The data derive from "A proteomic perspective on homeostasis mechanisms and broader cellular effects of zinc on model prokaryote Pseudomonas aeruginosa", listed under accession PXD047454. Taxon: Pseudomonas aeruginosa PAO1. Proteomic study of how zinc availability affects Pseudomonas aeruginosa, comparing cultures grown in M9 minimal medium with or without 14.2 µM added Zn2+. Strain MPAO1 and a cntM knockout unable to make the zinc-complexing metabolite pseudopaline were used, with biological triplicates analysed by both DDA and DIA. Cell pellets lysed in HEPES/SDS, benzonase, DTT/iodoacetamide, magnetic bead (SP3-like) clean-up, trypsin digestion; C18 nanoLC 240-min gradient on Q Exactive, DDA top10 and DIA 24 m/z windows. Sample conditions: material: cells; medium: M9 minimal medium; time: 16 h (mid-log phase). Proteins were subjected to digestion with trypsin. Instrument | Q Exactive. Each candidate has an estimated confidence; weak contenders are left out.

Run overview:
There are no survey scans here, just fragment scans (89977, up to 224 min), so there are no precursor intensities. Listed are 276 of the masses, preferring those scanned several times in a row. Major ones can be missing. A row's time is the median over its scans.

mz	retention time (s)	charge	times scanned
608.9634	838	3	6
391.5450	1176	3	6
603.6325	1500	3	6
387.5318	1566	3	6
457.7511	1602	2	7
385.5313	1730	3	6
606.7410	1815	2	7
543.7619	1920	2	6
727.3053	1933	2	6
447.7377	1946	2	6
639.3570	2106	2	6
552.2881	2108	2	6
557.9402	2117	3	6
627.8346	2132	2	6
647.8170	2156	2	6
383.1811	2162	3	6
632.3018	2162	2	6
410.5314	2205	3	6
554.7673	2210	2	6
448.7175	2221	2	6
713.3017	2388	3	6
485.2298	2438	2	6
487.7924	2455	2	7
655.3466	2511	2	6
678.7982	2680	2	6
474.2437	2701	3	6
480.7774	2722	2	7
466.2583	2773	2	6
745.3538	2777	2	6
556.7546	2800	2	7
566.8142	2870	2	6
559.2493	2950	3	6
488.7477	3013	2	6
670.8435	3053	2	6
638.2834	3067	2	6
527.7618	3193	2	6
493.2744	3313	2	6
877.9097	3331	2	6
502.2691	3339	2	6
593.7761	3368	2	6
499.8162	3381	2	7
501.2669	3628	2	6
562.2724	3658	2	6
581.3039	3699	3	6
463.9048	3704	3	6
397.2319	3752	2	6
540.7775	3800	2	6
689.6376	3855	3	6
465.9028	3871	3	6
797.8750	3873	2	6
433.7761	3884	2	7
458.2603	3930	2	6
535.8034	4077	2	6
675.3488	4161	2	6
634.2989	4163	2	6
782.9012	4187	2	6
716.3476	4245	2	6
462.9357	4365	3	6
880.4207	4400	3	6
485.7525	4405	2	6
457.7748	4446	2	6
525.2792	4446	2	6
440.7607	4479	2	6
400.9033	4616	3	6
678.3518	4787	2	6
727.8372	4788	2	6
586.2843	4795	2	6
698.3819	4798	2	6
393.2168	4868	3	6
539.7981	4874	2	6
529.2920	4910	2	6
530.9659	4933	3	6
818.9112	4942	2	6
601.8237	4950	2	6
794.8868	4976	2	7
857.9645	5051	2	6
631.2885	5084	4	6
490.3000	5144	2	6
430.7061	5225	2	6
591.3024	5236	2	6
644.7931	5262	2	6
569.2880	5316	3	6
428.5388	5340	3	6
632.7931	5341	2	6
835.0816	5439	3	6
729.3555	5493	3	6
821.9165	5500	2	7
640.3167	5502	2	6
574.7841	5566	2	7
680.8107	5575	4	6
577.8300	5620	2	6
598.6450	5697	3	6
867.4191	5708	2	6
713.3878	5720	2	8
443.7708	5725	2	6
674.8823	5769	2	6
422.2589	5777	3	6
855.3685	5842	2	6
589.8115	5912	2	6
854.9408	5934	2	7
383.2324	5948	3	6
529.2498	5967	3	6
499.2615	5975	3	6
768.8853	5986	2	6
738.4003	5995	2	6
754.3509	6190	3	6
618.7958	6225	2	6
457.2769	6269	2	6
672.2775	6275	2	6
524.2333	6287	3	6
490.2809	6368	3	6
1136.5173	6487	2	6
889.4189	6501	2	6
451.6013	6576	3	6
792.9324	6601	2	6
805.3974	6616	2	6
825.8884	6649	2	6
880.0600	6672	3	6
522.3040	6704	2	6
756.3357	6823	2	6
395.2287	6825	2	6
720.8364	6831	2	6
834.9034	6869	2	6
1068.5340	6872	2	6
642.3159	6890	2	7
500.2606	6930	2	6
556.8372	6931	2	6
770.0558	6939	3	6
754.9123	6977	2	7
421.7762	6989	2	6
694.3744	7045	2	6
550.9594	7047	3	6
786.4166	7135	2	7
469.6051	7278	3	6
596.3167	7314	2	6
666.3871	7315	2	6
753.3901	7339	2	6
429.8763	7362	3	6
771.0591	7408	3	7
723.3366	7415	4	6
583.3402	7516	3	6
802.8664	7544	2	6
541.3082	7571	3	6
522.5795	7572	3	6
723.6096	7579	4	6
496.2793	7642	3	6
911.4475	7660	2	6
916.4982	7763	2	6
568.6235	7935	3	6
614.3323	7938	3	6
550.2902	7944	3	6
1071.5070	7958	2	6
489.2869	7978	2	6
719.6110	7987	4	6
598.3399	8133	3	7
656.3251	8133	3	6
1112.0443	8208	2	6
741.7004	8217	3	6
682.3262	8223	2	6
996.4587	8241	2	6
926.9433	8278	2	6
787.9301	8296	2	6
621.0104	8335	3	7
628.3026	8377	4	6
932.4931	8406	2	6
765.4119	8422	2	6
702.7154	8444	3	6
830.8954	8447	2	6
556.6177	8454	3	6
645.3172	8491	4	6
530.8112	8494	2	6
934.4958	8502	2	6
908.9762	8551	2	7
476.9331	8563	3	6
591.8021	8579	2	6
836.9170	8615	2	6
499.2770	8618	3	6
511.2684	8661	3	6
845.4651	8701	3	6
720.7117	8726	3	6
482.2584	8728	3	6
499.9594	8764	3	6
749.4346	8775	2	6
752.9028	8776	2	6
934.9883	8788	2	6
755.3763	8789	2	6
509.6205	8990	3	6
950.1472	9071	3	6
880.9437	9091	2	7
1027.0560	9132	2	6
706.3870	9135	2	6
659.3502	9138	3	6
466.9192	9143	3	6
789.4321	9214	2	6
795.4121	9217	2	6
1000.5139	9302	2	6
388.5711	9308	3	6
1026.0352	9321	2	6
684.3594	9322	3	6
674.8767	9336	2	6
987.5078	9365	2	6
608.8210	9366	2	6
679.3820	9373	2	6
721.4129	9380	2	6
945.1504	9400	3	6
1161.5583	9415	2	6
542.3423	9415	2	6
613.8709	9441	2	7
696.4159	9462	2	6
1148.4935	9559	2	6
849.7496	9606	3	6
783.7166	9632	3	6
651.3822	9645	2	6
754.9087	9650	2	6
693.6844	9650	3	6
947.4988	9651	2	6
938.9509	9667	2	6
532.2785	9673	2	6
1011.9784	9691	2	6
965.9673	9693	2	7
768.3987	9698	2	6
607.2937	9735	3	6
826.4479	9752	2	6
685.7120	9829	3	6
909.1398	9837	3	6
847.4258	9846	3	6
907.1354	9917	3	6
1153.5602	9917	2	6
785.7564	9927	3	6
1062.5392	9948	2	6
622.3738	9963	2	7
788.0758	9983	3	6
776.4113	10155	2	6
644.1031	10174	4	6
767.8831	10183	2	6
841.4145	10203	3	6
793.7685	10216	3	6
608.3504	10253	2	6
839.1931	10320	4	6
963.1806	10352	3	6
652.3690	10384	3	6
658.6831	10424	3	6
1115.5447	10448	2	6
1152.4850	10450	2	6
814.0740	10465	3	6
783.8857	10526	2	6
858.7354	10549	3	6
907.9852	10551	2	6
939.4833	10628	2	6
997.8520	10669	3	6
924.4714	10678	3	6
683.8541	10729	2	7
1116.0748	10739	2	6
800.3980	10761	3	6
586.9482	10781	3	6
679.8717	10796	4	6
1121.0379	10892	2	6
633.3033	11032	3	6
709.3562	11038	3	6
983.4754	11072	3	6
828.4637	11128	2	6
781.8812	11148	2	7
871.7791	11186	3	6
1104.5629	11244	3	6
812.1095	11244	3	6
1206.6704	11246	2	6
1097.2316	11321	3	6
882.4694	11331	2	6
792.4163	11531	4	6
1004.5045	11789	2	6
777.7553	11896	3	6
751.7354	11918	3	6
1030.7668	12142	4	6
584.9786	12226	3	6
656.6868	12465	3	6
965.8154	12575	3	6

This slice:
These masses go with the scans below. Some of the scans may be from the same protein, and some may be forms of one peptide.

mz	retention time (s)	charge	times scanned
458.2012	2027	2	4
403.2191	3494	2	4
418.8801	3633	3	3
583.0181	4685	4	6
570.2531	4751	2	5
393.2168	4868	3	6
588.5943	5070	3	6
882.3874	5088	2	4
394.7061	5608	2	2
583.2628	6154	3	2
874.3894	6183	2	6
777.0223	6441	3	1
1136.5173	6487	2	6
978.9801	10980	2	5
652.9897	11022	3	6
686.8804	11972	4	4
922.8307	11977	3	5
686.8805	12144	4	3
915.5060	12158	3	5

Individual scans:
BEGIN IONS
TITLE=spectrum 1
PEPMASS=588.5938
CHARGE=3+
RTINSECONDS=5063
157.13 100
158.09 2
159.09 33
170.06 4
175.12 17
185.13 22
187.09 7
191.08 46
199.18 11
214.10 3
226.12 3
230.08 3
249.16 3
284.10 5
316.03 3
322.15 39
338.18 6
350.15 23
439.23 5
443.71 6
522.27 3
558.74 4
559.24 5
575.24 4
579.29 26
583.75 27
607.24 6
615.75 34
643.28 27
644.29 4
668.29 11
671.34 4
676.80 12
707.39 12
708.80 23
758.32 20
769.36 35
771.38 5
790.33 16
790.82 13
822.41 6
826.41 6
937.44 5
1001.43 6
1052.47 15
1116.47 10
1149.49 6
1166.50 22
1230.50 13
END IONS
Candidate: AIYWNDDDKGM(+15.99)TYR
Assignment confidence: 99%
Also possible: none in contention
Protein: Elongation factor G 1 (fusA, Q9HWD2)
Peak annotations: 157.13 [a2] | 322.15 [int YW-28] | 615.75 [y10^2] | 159.09 [imm. W] | 643.28 [y5] | 583.75 [y10-64^2] | 579.29 [y5-64] | 708.80 [y11^2] | 350.15 [int YW] | 185.13 [b2] | 1166.50 [y10-64] | 758.32 [y12-64^2] | 175.12 [y1] | 790.33 [y12^2] | 1052.47 [y9-64] | 1230.50 [y10] | 676.80 [y11-64^2] | 707.39 [y6-64] | 1116.47 [y9] | 338.18 [y2] | 443.71 [y7^2] | 607.24 [y10-17^2] | 822.41 [y7-64] | 1001.43 [y8] | 771.38 [y6] | 439.23 [y3] | 559.24 [y9^2 M+1] | 937.44 [y8-64] | 558.74 [y9^2] | 230.08 [int ND] | 522.27 [y4-64] | 158.09 [y1-17]

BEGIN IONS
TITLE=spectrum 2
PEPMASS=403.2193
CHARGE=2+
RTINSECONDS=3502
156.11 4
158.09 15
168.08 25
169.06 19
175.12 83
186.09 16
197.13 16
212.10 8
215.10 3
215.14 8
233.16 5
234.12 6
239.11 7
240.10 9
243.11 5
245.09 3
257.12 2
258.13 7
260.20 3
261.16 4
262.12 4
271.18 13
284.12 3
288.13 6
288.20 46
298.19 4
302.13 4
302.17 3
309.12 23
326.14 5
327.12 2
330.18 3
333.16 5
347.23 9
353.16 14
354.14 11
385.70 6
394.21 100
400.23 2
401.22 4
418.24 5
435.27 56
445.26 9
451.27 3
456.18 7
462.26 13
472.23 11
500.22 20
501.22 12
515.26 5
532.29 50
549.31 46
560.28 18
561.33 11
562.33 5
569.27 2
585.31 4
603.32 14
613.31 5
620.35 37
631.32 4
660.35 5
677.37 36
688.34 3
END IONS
Candidate: QGANFLR
Assignment confidence: 99%
Also possible: none in contention
Protein: Elongation factor G 1 (fusA, Q9HWD2)
Peak annotations: 394.21 [prec-18^2] | 175.12 [y1] | 435.27 [y3] | 532.29 [y4-17] | 288.20 [y2] | 549.31 [y4] | 620.35 [y5] | 677.37 [y6] | 168.08 [b2-18] | 500.22 [b5-18] | 169.06 [b2-17] | 186.09 [b2] | 158.09 [a2] | 603.32 [y5-17] | 353.16 [b4-18] | 271.18 [y2-17] | 354.14 [b4-17] | 240.10 [b3-17] | 239.11 [b3-18] | 234.12 [int NF-28] | 660.35 [y6-17] | 418.24 [y3-17] | 233.16 [int FL-28] | 333.16 [int ANF] | 243.11 [int GAN] | 613.31 [b6-18] | 262.12 [int NF] | 261.16 [int FL] | 631.32 [b6] | 302.17 [y5-17^2] | 257.12 [b3]

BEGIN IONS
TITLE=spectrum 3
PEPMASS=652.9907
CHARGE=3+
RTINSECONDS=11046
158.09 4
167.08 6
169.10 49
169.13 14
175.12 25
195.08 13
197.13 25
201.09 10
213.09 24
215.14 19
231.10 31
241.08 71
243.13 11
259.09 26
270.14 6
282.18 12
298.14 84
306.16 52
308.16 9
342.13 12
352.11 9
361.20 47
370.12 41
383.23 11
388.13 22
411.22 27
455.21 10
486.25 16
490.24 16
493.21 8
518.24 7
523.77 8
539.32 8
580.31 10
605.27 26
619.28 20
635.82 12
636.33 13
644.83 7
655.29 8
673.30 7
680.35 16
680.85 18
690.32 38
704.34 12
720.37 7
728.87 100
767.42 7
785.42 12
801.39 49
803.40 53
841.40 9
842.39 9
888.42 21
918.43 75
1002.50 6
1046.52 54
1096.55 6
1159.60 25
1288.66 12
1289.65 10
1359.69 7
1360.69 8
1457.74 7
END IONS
Candidate: EEEIPAELKDLAEEWR
Assignment confidence: 99%
Also possible: none in contention
Protein: Elongation factor G 1 (fusA, Q9HWD2)
Peak annotations: 728.87 [y12^2] | 298.14 [int PAE] | 918.43 [y7] | 241.08 [b2-18] | 1046.52 [y8] | 803.40 [y6] | 169.10 [int PA] | 361.20 [y2] | 370.12 [b3-18] | 690.32 [y5] | 231.10 [a2] | 411.22 [int EIPA] | 259.09 [b2] | 1159.60 [y9] | 175.12 [y1] | 388.13 [b3] | 619.28 [y4] | 215.14 [int EI-28] | 680.85 [y11^2 M+1] | 486.25 [int ELKD] | 490.24 [y3] | 680.35 [y11^2] | 636.33 [y10-18^2 M+1] | 635.82 [y10-18^2] | 282.18 [int IPA] | 785.42 [y13^2] | 1288.66 [y10] | 243.13 [int EI] | 201.09 [int AE] | 580.31 [y9^2] | 539.32 [int PAELK] | 1360.69 [y11 M+1] | 523.77 [y8^2] | 644.83 [y10^2] | 1359.69 [y11] | 673.30 [y5-17] | 720.37 [y12-17^2] | 158.09 [y1-17]

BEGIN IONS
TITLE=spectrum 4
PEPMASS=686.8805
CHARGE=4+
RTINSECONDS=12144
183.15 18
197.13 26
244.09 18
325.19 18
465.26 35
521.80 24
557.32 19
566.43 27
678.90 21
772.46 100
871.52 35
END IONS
Candidate: LGHTPVPVQLAIGAEENFVGQVDLIK
Assignment confidence: 60%
Also possible: none in contention
Protein: Elongation factor G 1 (fusA, Q9HWD2), if the peptide is right
Peak annotations: 772.46 [y7] | 871.52 [y8] | 465.26 [b9^2] | 197.13 [int PV] | 557.32 [b11^2] | 244.09 [int EN] | 325.19 [int PVQ]

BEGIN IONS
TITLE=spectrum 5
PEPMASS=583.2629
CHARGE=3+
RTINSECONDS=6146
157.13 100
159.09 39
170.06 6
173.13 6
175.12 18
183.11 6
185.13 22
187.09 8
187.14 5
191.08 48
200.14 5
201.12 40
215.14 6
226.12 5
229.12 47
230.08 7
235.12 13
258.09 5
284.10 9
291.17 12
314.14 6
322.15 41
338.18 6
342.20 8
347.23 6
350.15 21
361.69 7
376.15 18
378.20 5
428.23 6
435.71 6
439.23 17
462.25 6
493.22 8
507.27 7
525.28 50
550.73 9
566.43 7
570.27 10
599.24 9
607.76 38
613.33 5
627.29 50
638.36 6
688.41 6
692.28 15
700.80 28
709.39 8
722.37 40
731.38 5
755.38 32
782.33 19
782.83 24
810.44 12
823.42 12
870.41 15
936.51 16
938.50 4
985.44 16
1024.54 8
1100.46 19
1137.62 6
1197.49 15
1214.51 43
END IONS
Compared with scan 1, this peptide measures about 15.99 Da lighter. Recurring here: that scan's b2, y1, y2 and y3. Shifted by that mass, divided by the ion's charge: scan 1's y5 to 627.29, y6 to 755.38, y7^2 to 435.71, y8 to 985.44, y9 to 1100.46.
Candidate: AIYWNDDDKGMTYR
Assignment confidence: 99%
Also possible: none in contention
Protein: Elongation factor G 1 (fusA, Q9HWD2)
Peak annotations: 157.13 [a2] | 627.29 [y5] | 1214.51 [y10] | 322.15 [int YW-28] | 159.09 [imm. W] | 607.76 [y10^2] | 755.38 [y6] | 700.80 [y11^2] | 782.83 [y12^2 M+1] | 185.13 [b2] | 350.15 [int YW] | 1100.46 [y9] | 782.33 [y12^2] | 175.12 [y1] | 439.23 [y3] | 985.44 [y8] | 1197.49 [y10-17] | 692.28 [y11-17^2] | 870.41 [y7] | 570.27 [y4] | 550.73 [y9^2] | 599.24 [y10-17^2] | 493.22 [y8^2] | 230.08 [int ND] | 314.14 [y5^2] | 338.18 [y2] | 435.71 [y7^2] | 378.20 [y6^2]
Probable second peptide in the scan: LSNAQVIDVTAIPHSGK, charge 3, m/z 583.99; its peaks: 201.12 [b2] | 291.17 [y3] | 428.23 [y4] | 525.28 [y5] | 613.33 [b6] | 638.36 [y6] | 709.39 [y7] | 810.44 [y8] | 1024.54 [y10] | 1137.62 [y11]

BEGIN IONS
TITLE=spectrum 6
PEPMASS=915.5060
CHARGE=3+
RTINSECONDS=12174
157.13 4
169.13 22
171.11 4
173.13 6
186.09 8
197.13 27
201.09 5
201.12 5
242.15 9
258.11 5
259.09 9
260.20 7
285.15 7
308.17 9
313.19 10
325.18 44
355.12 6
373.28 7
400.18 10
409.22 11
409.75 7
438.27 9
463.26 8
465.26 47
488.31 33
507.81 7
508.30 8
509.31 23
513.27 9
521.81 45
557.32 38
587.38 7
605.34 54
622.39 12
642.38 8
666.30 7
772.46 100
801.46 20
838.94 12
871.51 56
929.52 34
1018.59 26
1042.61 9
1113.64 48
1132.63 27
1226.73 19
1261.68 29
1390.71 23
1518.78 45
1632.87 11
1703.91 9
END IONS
Candidate: LGHTPVPVQLAIGAEENFVGQVDLIK
Assignment confidence: 99%
Also possible: none in contention
Protein: Elongation factor G 1 (fusA, Q9HWD2)
Peak annotations: 772.46 [y7] | 871.51 [y8] | 605.34 [b6] | 1113.64 [b11] | 465.26 [b9^2] | 1518.78 [y14] | 521.81 [b10^2] | 325.18 [int PVQ] | 557.32 [b11^2] | 929.52 [b9] | 488.31 [y4] | 1261.68 [y11] | 1132.63 [y10] | 197.13 [int PV] | 1018.59 [y9] | 1390.71 [y12] | 509.31 [int PVQLA] | 169.13 [int PV-28] | 801.46 [b8] | 1226.73 [b12] | 622.39 [int PVQLAI] | 409.22 [b4] | 313.19 [int QLA] | 400.18 [int GQVD] | 1042.61 [b10] | 308.17 [b3] | 242.15 [int QL] | 438.27 [int PVQL] | 259.09 [int EE] | 642.38 [b13^2] | 186.09 [int GQ] | 260.20 [y2] | 373.28 [y3] | 285.15 [int VGQ] | 587.38 [y5] | 201.09 [int AE] | 258.11 [int GAE] | 171.11 [b2]

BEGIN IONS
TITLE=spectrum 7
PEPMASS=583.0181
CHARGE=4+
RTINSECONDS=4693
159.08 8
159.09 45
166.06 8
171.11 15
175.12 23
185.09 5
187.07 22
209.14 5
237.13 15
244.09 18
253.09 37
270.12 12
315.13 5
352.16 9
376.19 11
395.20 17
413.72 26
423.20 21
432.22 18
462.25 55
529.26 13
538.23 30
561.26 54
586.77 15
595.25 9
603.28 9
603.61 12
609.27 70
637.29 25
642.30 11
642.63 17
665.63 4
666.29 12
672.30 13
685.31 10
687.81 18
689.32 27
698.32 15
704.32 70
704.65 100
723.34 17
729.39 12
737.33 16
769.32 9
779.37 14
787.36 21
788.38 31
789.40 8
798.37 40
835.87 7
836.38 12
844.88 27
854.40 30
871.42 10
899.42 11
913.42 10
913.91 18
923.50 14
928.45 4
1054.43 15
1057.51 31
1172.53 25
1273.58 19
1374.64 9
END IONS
Candidate: LGEVH(+57.02)DGAATTDWMVQEQER
Assignment confidence: 25%
Also possible: none in contention
Protein: Elongation factor G 1 (fusA, Q9HWD2), if the peptide is right
Peak annotations: 561.26 [y4] | 159.09 [imm. W] | 788.38 [y6] | 689.32 [y5] | 175.12 [y1] | 432.22 [y3] | 171.11 [b2] | 672.30 [y5-17]

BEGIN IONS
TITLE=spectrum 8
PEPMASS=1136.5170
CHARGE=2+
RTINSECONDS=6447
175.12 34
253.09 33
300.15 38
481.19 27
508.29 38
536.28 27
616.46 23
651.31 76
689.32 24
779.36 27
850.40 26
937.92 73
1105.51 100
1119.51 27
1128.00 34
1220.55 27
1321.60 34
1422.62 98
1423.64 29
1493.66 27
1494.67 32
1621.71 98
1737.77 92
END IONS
Candidate: LGEVHDGAATTDWMVQEQER
Assignment confidence: 99%
Also possible: none in contention
Protein: Elongation factor G 1 (fusA, Q9HWD2)
Peak annotations: 1105.51 [y8] | 1621.71 [y14] | 1422.62 [y11] | 651.31 [b6] | 300.15 [b3] | 508.29 [a5] | 1128.00 [prec-17^2] | 175.12 [y1] | 253.09 [int HD] | 1494.67 [y12 M+1] | 1493.66 [y12] | 1220.55 [y9] | 779.36 [b8] | 536.28 [b5] | 850.40 [b9] | 689.32 [y5]

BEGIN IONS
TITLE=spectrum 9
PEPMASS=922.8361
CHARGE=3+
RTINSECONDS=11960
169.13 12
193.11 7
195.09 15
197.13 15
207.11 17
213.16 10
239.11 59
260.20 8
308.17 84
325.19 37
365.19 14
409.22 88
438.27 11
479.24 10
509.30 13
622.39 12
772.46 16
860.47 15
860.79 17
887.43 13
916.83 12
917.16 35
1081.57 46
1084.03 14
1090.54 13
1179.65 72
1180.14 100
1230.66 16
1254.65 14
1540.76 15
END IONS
Candidate: LGHTPVPVQLAIGAEENFVGQVDLIK, carrying a sodium ion in place of a proton (+21.982 Da) at an undetermined site
Assignment confidence: 40%
Also possible: none in contention
Protein: Elongation factor G 1 (fusA, Q9HWD2), if the peptide is right
Peak annotations: 409.22 [b4] | 308.17 [b3] | 1179.65 [y22^2] | 239.11 [int HT] | 1081.57 [y20^2] | 325.19 [int PVQ] | 917.16 [prec-17^3] | 772.46 [y7] | 1540.76 [y14] | 195.09 [int GH] | 197.13 [int PV] | 1090.54 [b21^2] | 169.13 [int PV-28] | 916.83 [prec-18^3] | 622.39 [int PVQLAI] | 438.27 [int PVQL] | 260.20 [y2]

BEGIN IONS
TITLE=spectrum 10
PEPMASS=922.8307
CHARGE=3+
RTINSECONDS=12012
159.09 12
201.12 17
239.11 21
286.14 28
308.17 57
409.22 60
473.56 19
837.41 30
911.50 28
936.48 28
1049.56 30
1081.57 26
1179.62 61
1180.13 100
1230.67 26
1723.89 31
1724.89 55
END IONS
Candidate: no reliable match

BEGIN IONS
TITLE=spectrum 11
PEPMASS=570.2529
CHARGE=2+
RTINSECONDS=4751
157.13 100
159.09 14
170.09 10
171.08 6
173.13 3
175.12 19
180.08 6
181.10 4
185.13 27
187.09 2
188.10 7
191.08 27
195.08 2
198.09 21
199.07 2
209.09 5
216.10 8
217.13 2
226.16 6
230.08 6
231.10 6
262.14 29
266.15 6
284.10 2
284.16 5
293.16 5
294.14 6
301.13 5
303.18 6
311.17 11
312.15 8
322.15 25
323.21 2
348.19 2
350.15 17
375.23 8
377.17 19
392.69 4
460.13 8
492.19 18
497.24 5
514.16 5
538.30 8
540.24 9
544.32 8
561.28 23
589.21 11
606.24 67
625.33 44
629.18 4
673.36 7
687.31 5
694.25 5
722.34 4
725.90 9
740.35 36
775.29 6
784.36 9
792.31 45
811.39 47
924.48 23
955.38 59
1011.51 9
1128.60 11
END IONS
Against scan 5, this peptide measures about 608.28 Da lighter. The peaks in common include that scan's b2. Moved by the same mass: that scan's y7 to 262.14 (y2 here), y8 to 377.17 (y3 here), y9 to 492.19 (y4 here), y10 to 606.24 (y5 here).
Candidate: AIYWNDDDK
Assignment confidence: 99%
Also possible: none in contention
Protein: Elongation factor G 1 (fusA, Q9HWD2)
Peak annotations: 157.13 [a2] | 606.24 [y5] | 955.38 [y7] | 792.31 [y6] | 262.14 [y2] | 185.13 [b2] | 322.15 [int YW-28] | 377.17 [y3] | 492.19 [y4] | 350.15 [int YW] | 159.09 [imm. W] | 589.21 [y5-17] | 460.13 [int NDDD] | 775.29 [y6-17] | 230.08 [int ND] | 301.13 [int WN] | 348.19 [b3]

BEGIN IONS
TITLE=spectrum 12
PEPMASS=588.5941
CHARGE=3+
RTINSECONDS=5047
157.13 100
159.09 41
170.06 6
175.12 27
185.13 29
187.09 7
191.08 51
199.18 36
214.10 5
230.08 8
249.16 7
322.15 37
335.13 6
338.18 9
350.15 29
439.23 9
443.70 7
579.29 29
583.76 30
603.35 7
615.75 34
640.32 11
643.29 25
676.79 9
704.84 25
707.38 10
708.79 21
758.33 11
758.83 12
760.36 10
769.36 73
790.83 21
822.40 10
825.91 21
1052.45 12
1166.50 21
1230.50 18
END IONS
Same precursor as scan 1 and at about the same time. The peaks in common include that scan's y1, y2, y3, y5, y7^2, y10, y10^2 and y11^2.
Candidate: AIYWNDDDKGM(+15.99)TYR
Assignment confidence: 99%
Also possible: none in contention
Protein: Elongation factor G 1 (fusA, Q9HWD2)
Peak annotations: 157.13 [a2] | 159.09 [imm. W] | 615.75 [y10^2] | 583.76 [y10-64^2] | 185.13 [b2] | 579.29 [y5-64] | 175.12 [y1] | 643.29 [y5] | 1166.50 [y10-64] | 708.79 [y11^2] | 1230.50 [y10] | 1052.45 [y9-64] | 822.40 [y7-64] | 707.38 [y6-64] | 676.79 [y11-64^2] | 338.18 [y2] | 439.23 [y3] | 443.70 [y7^2]

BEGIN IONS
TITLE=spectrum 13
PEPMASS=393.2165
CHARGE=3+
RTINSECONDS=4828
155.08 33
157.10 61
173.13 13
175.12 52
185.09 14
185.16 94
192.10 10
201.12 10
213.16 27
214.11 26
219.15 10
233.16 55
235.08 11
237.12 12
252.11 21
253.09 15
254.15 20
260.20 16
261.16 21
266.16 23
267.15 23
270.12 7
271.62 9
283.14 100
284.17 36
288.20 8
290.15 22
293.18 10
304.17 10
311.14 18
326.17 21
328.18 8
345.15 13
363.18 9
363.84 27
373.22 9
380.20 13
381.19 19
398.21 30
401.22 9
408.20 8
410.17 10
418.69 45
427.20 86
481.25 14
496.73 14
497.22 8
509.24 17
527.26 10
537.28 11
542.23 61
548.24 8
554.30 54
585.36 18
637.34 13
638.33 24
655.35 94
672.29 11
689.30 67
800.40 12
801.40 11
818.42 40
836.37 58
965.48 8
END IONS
Candidate: VLFYTGVNHK
Assignment confidence: 99%
Also possible: none in contention
Protein: Elongation factor G 1 (fusA, Q9HWD2)
Peak annotations: 655.35 [y6] | 185.16 [a2] | 554.30 [y5] | 818.42 [y7] | 284.17 [y2] | 398.21 [y3] | 213.16 [b2] | 638.33 [y6-17] | 267.15 [y2-17] | 266.16 [y2-18] | 381.19 [y3-17] | 637.34 [y6-18] | 380.20 [y3-18] | 800.40 [y7-18] | 537.28 [y5-17] | 408.20 [int GVNH] | 328.18 [y6^2] | 965.48 [y8]
Probable second peptide in the scan: SPGVFFDHDR, charge 3, m/z 392.85; its peaks: 175.12 [y1] | 185.09 [b2] | 290.15 [y2] | 427.20 [y3] | 542.23 [y4] | 689.30 [y5] | 836.37 [y6]

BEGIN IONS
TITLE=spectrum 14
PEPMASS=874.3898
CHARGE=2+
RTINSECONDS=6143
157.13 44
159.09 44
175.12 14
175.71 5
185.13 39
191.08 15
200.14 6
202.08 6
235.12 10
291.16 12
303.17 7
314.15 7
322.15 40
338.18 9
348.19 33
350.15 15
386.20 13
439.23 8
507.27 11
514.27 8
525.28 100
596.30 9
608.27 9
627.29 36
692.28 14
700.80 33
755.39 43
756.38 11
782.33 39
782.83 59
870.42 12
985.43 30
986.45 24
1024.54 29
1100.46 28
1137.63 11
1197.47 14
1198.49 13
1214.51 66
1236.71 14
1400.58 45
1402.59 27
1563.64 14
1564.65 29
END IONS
Same neutral mass as scan 5, in a different charge state and at about the same time. Shared peaks include that scan's y5, y6, y7, y8, y9, y10, y11^2 and y12^2.
Candidate: AIYWNDDDKGMTYR
Assignment confidence: 99%
Also possible: none in contention
Protein: Elongation factor G 1 (fusA, Q9HWD2)
Peak annotations: 1214.51 [y10] | 782.83 [y12^2 M+1] | 1400.58 [y11] | 159.09 [imm. W] | 157.13 [a2] | 755.39 [y6] | 322.15 [int YW-28] | 782.33 [y12^2] | 185.13 [b2] | 627.29 [y5] | 700.80 [y11^2] | 348.19 [b3] | 985.43 [y8] | 1100.46 [y9] | 350.15 [int YW] | 692.28 [y11-17^2] | 1563.64 [y12] | 175.12 [y1] | 1197.47 [y10-17] | 870.42 [y7] | 338.18 [y2] | 439.23 [y3]

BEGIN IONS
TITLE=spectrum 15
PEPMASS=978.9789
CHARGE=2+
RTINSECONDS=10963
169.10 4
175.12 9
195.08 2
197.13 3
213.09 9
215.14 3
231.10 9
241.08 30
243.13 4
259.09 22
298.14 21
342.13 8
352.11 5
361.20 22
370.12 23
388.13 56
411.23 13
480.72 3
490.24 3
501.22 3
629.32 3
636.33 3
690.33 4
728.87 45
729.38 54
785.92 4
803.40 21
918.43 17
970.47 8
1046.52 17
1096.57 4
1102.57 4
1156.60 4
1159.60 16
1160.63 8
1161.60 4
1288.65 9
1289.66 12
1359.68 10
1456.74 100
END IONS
Same neutral mass as scan 3, in a different charge state. Recurring here: that scan's y5, y6, y7, y8, y9, y10, y11 and y12^2.
Candidate: EEEIPAELKDLAEEWR
Assignment confidence: 99%
Also possible: none in contention
Protein: Elongation factor G 1 (fusA, Q9HWD2)
Peak annotations: 1456.74 [y12] | 388.13 [b3] | 729.38 [y12^2 M+1] | 728.87 [y12^2] | 241.08 [b2-18] | 370.12 [b3-18] | 259.09 [b2] | 361.20 [y2] | 803.40 [y6] | 298.14 [int PAE] | 918.43 [y7] | 1046.52 [y8] | 1159.60 [y9] | 411.23 [int EIPA] | 1289.66 [y10 M+1] | 1359.68 [y11] | 1288.65 [y10] | 231.10 [a2] | 175.12 [y1] | 970.47 [prec-17^2] | 169.10 [int PA] | 690.33 [y5] | 243.13 [int EI] | 501.22 [b4] | 490.24 [y3] | 215.14 [int EI-28]

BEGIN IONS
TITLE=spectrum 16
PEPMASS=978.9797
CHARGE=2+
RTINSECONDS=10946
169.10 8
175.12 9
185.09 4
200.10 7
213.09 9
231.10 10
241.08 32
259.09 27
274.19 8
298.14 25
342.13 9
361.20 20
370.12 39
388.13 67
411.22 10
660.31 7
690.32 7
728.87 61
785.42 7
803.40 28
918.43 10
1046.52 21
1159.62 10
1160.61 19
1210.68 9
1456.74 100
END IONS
The same precursor as scan 15 and at about the same time. Shared peaks include scan 15's y2, y5, y6, y7, y8, y9, y12 and y12^2.
Candidate: EEEIPAELKDLAEEWR
Assignment confidence: 99%
Also possible: none in contention
Protein: Elongation factor G 1 (fusA, Q9HWD2)
Peak annotations: 1456.74 [y12] | 388.13 [b3] | 728.87 [y12^2] | 370.12 [b3-18] | 241.08 [b2-18] | 803.40 [y6] | 259.09 [b2] | 298.14 [int PAE] | 1046.52 [y8] | 361.20 [y2] | 231.10 [a2] | 1159.62 [y9] | 411.22 [int EIPA] | 918.43 [y7] | 175.12 [y1] | 169.10 [int PA] | 690.32 [y5] | 785.42 [y13^2]

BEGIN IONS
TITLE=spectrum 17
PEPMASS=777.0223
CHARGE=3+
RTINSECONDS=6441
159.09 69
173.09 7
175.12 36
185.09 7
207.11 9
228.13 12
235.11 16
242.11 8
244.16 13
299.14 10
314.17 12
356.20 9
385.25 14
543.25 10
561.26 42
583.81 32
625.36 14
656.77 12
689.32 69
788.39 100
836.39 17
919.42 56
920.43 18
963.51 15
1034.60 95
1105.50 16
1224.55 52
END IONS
Candidate: (+57.02)-LGEVHDGAATTDWMVQEQER
Assignment confidence: 25%
Also possible: LGEVH(+57.02)DGAATTDWMVQEQER - 10%
Protein: Elongation factor G 1 (fusA, Q9HWD2), if the peptide is right
Peak annotations under the best match: 788.39 [y6] | 159.09 [imm. W] | 689.32 [y5] | 919.42 [y7] | 1224.55 [b12] | 561.26 [y4] | 175.12 [y1] | 836.39 [b8] | 1105.50 [y8] | 228.13 [b2] | 543.25 [y4-18] | 173.09 [int AT]

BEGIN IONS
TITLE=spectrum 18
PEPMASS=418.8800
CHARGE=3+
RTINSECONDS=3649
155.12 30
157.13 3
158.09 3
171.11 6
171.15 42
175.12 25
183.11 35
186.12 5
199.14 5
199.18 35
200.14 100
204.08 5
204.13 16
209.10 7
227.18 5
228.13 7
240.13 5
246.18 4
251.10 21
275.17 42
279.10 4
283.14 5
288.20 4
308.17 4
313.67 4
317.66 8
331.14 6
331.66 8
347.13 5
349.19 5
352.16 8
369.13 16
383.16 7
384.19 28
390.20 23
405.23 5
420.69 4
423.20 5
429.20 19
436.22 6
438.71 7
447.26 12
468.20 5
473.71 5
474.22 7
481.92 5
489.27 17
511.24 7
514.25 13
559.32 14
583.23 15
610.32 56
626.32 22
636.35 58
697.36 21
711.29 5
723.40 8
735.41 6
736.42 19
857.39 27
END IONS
Candidate: NIGIC(+57.02)AHVDAGK
Assignment confidence: 99%
Also possible: none in contention
Protein: Elongation factor G 1 (fusA, Q9HWD2)
Peak annotations: 200.14 [a2] | 275.17 [y3] | 857.39 [y8] | 390.20 [y4] | 626.32 [y6] | 697.36 [y7] | 429.20 [y8^2] | 489.27 [y5] | 369.13 [int C(+57.02)AH] | 204.13 [y2] | 514.25 [y10^2] | 352.16 [int HVD] | 228.13 [b2] | 331.14 [int GIC(+57.02)] | 186.12 [y2-18] | 423.20 [int AHVD] | 468.20 [int C(+57.02)AHV] | 349.19 [y7^2] | 420.69 [y8-17^2] | 308.17 [int AHV] | 313.67 [y6^2]

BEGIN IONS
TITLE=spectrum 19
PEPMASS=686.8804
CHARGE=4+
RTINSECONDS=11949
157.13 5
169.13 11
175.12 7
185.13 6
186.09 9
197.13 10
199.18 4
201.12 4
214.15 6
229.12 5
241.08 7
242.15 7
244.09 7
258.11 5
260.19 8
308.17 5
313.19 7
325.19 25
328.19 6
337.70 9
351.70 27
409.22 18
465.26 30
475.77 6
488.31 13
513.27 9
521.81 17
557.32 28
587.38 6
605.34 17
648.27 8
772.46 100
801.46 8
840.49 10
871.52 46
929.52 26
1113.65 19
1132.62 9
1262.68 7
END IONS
Same neutral mass as scan 6, in a different charge state, but 4 min earlier. Shared peaks include that scan's b11, b11^2, y2, y4, y5, y7, y8 and y10.
Candidate: LGHTPVPVQLAIGAEENFVGQVDLIK
Assignment confidence: 99%
Also possible: none in contention
Protein: Elongation factor G 1 (fusA, Q9HWD2)
Peak annotations: 772.46 [y7] | 871.52 [y8] | 465.26 [b9^2] | 557.32 [b11^2] | 351.70 [b7^2] | 929.52 [b9] | 325.19 [int PVQ] | 1113.65 [b11] | 409.22 [b4] | 605.34 [b6] | 521.81 [b10^2] | 488.31 [y4] | 169.13 [int PV-28] | 197.13 [int PV] | 1132.62 [y10] | 186.09 [int GQ] | 260.19 [y2] | 801.46 [b8] | 313.19 [int QLA] | 244.09 [int EN] | 242.15 [int QL] | 214.15 [int QL-28] | 587.38 [y5] | 328.19 [int VDL] | 185.13 [int LA] | 308.17 [b3] | 157.13 [int LA-28] | 258.11 [int GAE] | 229.12 [int DL] | 201.12 [int DL-28]

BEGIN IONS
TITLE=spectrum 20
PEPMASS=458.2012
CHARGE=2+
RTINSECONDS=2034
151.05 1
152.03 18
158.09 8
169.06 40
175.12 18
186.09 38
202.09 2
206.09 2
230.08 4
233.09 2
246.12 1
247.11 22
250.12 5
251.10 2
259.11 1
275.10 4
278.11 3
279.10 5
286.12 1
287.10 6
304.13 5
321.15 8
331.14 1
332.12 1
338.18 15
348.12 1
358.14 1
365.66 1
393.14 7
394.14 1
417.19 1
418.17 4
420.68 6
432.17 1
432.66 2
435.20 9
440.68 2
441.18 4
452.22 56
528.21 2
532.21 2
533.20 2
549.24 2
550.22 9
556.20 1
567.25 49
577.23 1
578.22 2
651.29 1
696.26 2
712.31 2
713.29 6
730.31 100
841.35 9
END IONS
Candidate: GQYDNYR
Assignment confidence: 99%
Also possible: none in contention
Protein: Elongation factor G 1 (fusA, Q9HWD2)
Peak annotations: 730.31 [y5] | 452.22 [y3] | 567.25 [y4] | 169.06 [b2-17] | 186.09 [b2] | 175.12 [y1] | 338.18 [y2] | 550.22 [y4-17] | 435.20 [y3-17] | 841.35 [y6-17] | 321.15 [a3] | 158.09 [a2] | 393.14 [int YDN] | 713.29 [y5-17] | 420.68 [y6-18^2] | 250.12 [int NY-28] | 279.10 [int YD] | 230.08 [int DN] | 278.11 [int NY] | 251.10 [int YD-28] | 578.22 [b5] | 712.31 [y5-18] | 549.24 [y4-18] | 332.12 [b3-17] | 331.14 [b3-18] | 365.66 [y5^2] | 556.20 [int YDNY]

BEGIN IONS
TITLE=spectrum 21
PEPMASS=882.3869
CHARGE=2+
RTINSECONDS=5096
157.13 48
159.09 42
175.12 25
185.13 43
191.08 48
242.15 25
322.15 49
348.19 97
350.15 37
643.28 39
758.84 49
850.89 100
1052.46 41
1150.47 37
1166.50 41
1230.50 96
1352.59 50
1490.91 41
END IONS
Same neutral mass as scan 1, in a different charge state. Recurring here: that scan's b2, y1, y5 and y10.
Candidate: AIYWNDDDKGM(+15.99)TYR
Assignment confidence: 90%
Also possible: none in contention
Protein: Elongation factor G 1 (fusA, Q9HWD2)
Peak annotations: 348.19 [b3] | 1230.50 [y10] | 1352.59 [y11-64] | 157.13 [a2] | 185.13 [b2] | 159.09 [imm. W] | 1052.46 [y9-64] | 1166.50 [y10-64] | 643.28 [y5] | 175.12 [y1]

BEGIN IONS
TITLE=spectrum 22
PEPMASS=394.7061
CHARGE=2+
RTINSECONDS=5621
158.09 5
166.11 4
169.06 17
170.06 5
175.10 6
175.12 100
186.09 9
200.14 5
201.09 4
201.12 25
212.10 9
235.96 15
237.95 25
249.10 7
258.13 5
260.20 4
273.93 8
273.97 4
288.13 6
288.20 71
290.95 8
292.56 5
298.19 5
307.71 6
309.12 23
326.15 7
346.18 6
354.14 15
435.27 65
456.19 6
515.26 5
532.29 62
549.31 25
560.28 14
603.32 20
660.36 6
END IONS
Relative to scan 2, this peptide measures about 17.03 Da lighter. The peaks in common include that scan's y1, y2, y3 and y4. Shifted by that mass: scan 2's b2 to 169.06.
Candidate: (-17.03)-QGANFLR
Assignment confidence: 99%
Also possible: none in contention
Protein: Elongation factor G 1 (fusA, Q9HWD2)
Peak annotations: 175.12 [y1] | 288.20 [y2] | 435.27 [y3] | 532.29 [y4-17] | 549.31 [y4] | 603.32 [y5-17] | 169.06 [b2] | 354.14 [b4] | 186.09 [int AN] | 212.10 [a3] | 326.15 [a4] | 158.09 [y1-17]

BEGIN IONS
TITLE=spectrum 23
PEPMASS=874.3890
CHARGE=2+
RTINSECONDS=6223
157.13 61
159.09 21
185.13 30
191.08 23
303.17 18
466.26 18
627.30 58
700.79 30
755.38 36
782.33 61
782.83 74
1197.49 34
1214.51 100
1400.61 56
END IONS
The same precursor as scan 14. Shared peaks include that scan's b2, y5, y6, y10, y11, y11^2 and y12^2.
Candidate: AIYWNDDDKGMTYR
Assignment confidence: 90%
Also possible: none in contention
Protein: Elongation factor G 1 (fusA, Q9HWD2)
Peak annotations: 1214.51 [y10] | 782.83 [y12^2 M+1] | 157.13 [a2] | 782.33 [y12^2] | 627.30 [y5] | 1400.61 [y11] | 755.38 [y6] | 1197.49 [y10-17] | 185.13 [b2] | 700.79 [y11^2] | 159.09 [imm. W]

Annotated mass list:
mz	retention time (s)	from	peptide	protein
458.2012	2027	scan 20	GQYDNYR	fusA
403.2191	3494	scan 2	QGANFLR	fusA
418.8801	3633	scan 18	NIGIC(+57.02)AHVDAGK	fusA
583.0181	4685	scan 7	LGEVH(+57.02)DGAATTDWMVQEQER (only a guess)	fusA, if the peptide is right
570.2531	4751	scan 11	AIYWNDDDK	fusA
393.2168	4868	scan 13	VLFYTGVNHK	fusA
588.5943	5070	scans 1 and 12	AIYWNDDDKGM(+15.99)TYR	fusA
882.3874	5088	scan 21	AIYWNDDDKGM(+15.99)TYR	fusA
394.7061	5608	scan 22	(-17.03)-QGANFLR	fusA
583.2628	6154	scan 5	AIYWNDDDKGMTYR	fusA
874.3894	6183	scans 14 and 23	AIYWNDDDKGMTYR	fusA
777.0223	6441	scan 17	(+57.02)-LGEVHDGAATTDWMVQEQER (only a guess)	fusA, if the peptide is right
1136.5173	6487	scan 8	LGEVHDGAATTDWMVQEQER	fusA
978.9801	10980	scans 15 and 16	EEEIPAELKDLAEEWR	fusA
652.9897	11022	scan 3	EEEIPAELKDLAEEWR	fusA
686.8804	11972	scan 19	LGHTPVPVQLAIGAEENFVGQVDLIK	fusA
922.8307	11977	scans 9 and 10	LGHTPVPVQLAIGAEENFVGQVDLIK, carrying a sodium ion in place of a proton (+21.982 Da) at an undetermined site (only a guess)	fusA, if the peptide is right
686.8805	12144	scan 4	LGHTPVPVQLAIGAEENFVGQVDLIK (uncertain)	fusA, if the peptide is right
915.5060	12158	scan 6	LGHTPVPVQLAIGAEENFVGQVDLIK	fusA

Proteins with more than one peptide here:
- Scans 1, 2, 3, 5, 6, 8, 11, 12, 13, 14, 15, 16, 18, 19, 20, 21, 22 and 23: 9 peptides of Elongation factor G 1 (fusA, Q9HWD2). These scans cover residues 12-23, 30-59, 77-83, 147-153, 162-187 and 190-219 of its 706 residues. Scans 4, 7, 9 and 17 may belong here too.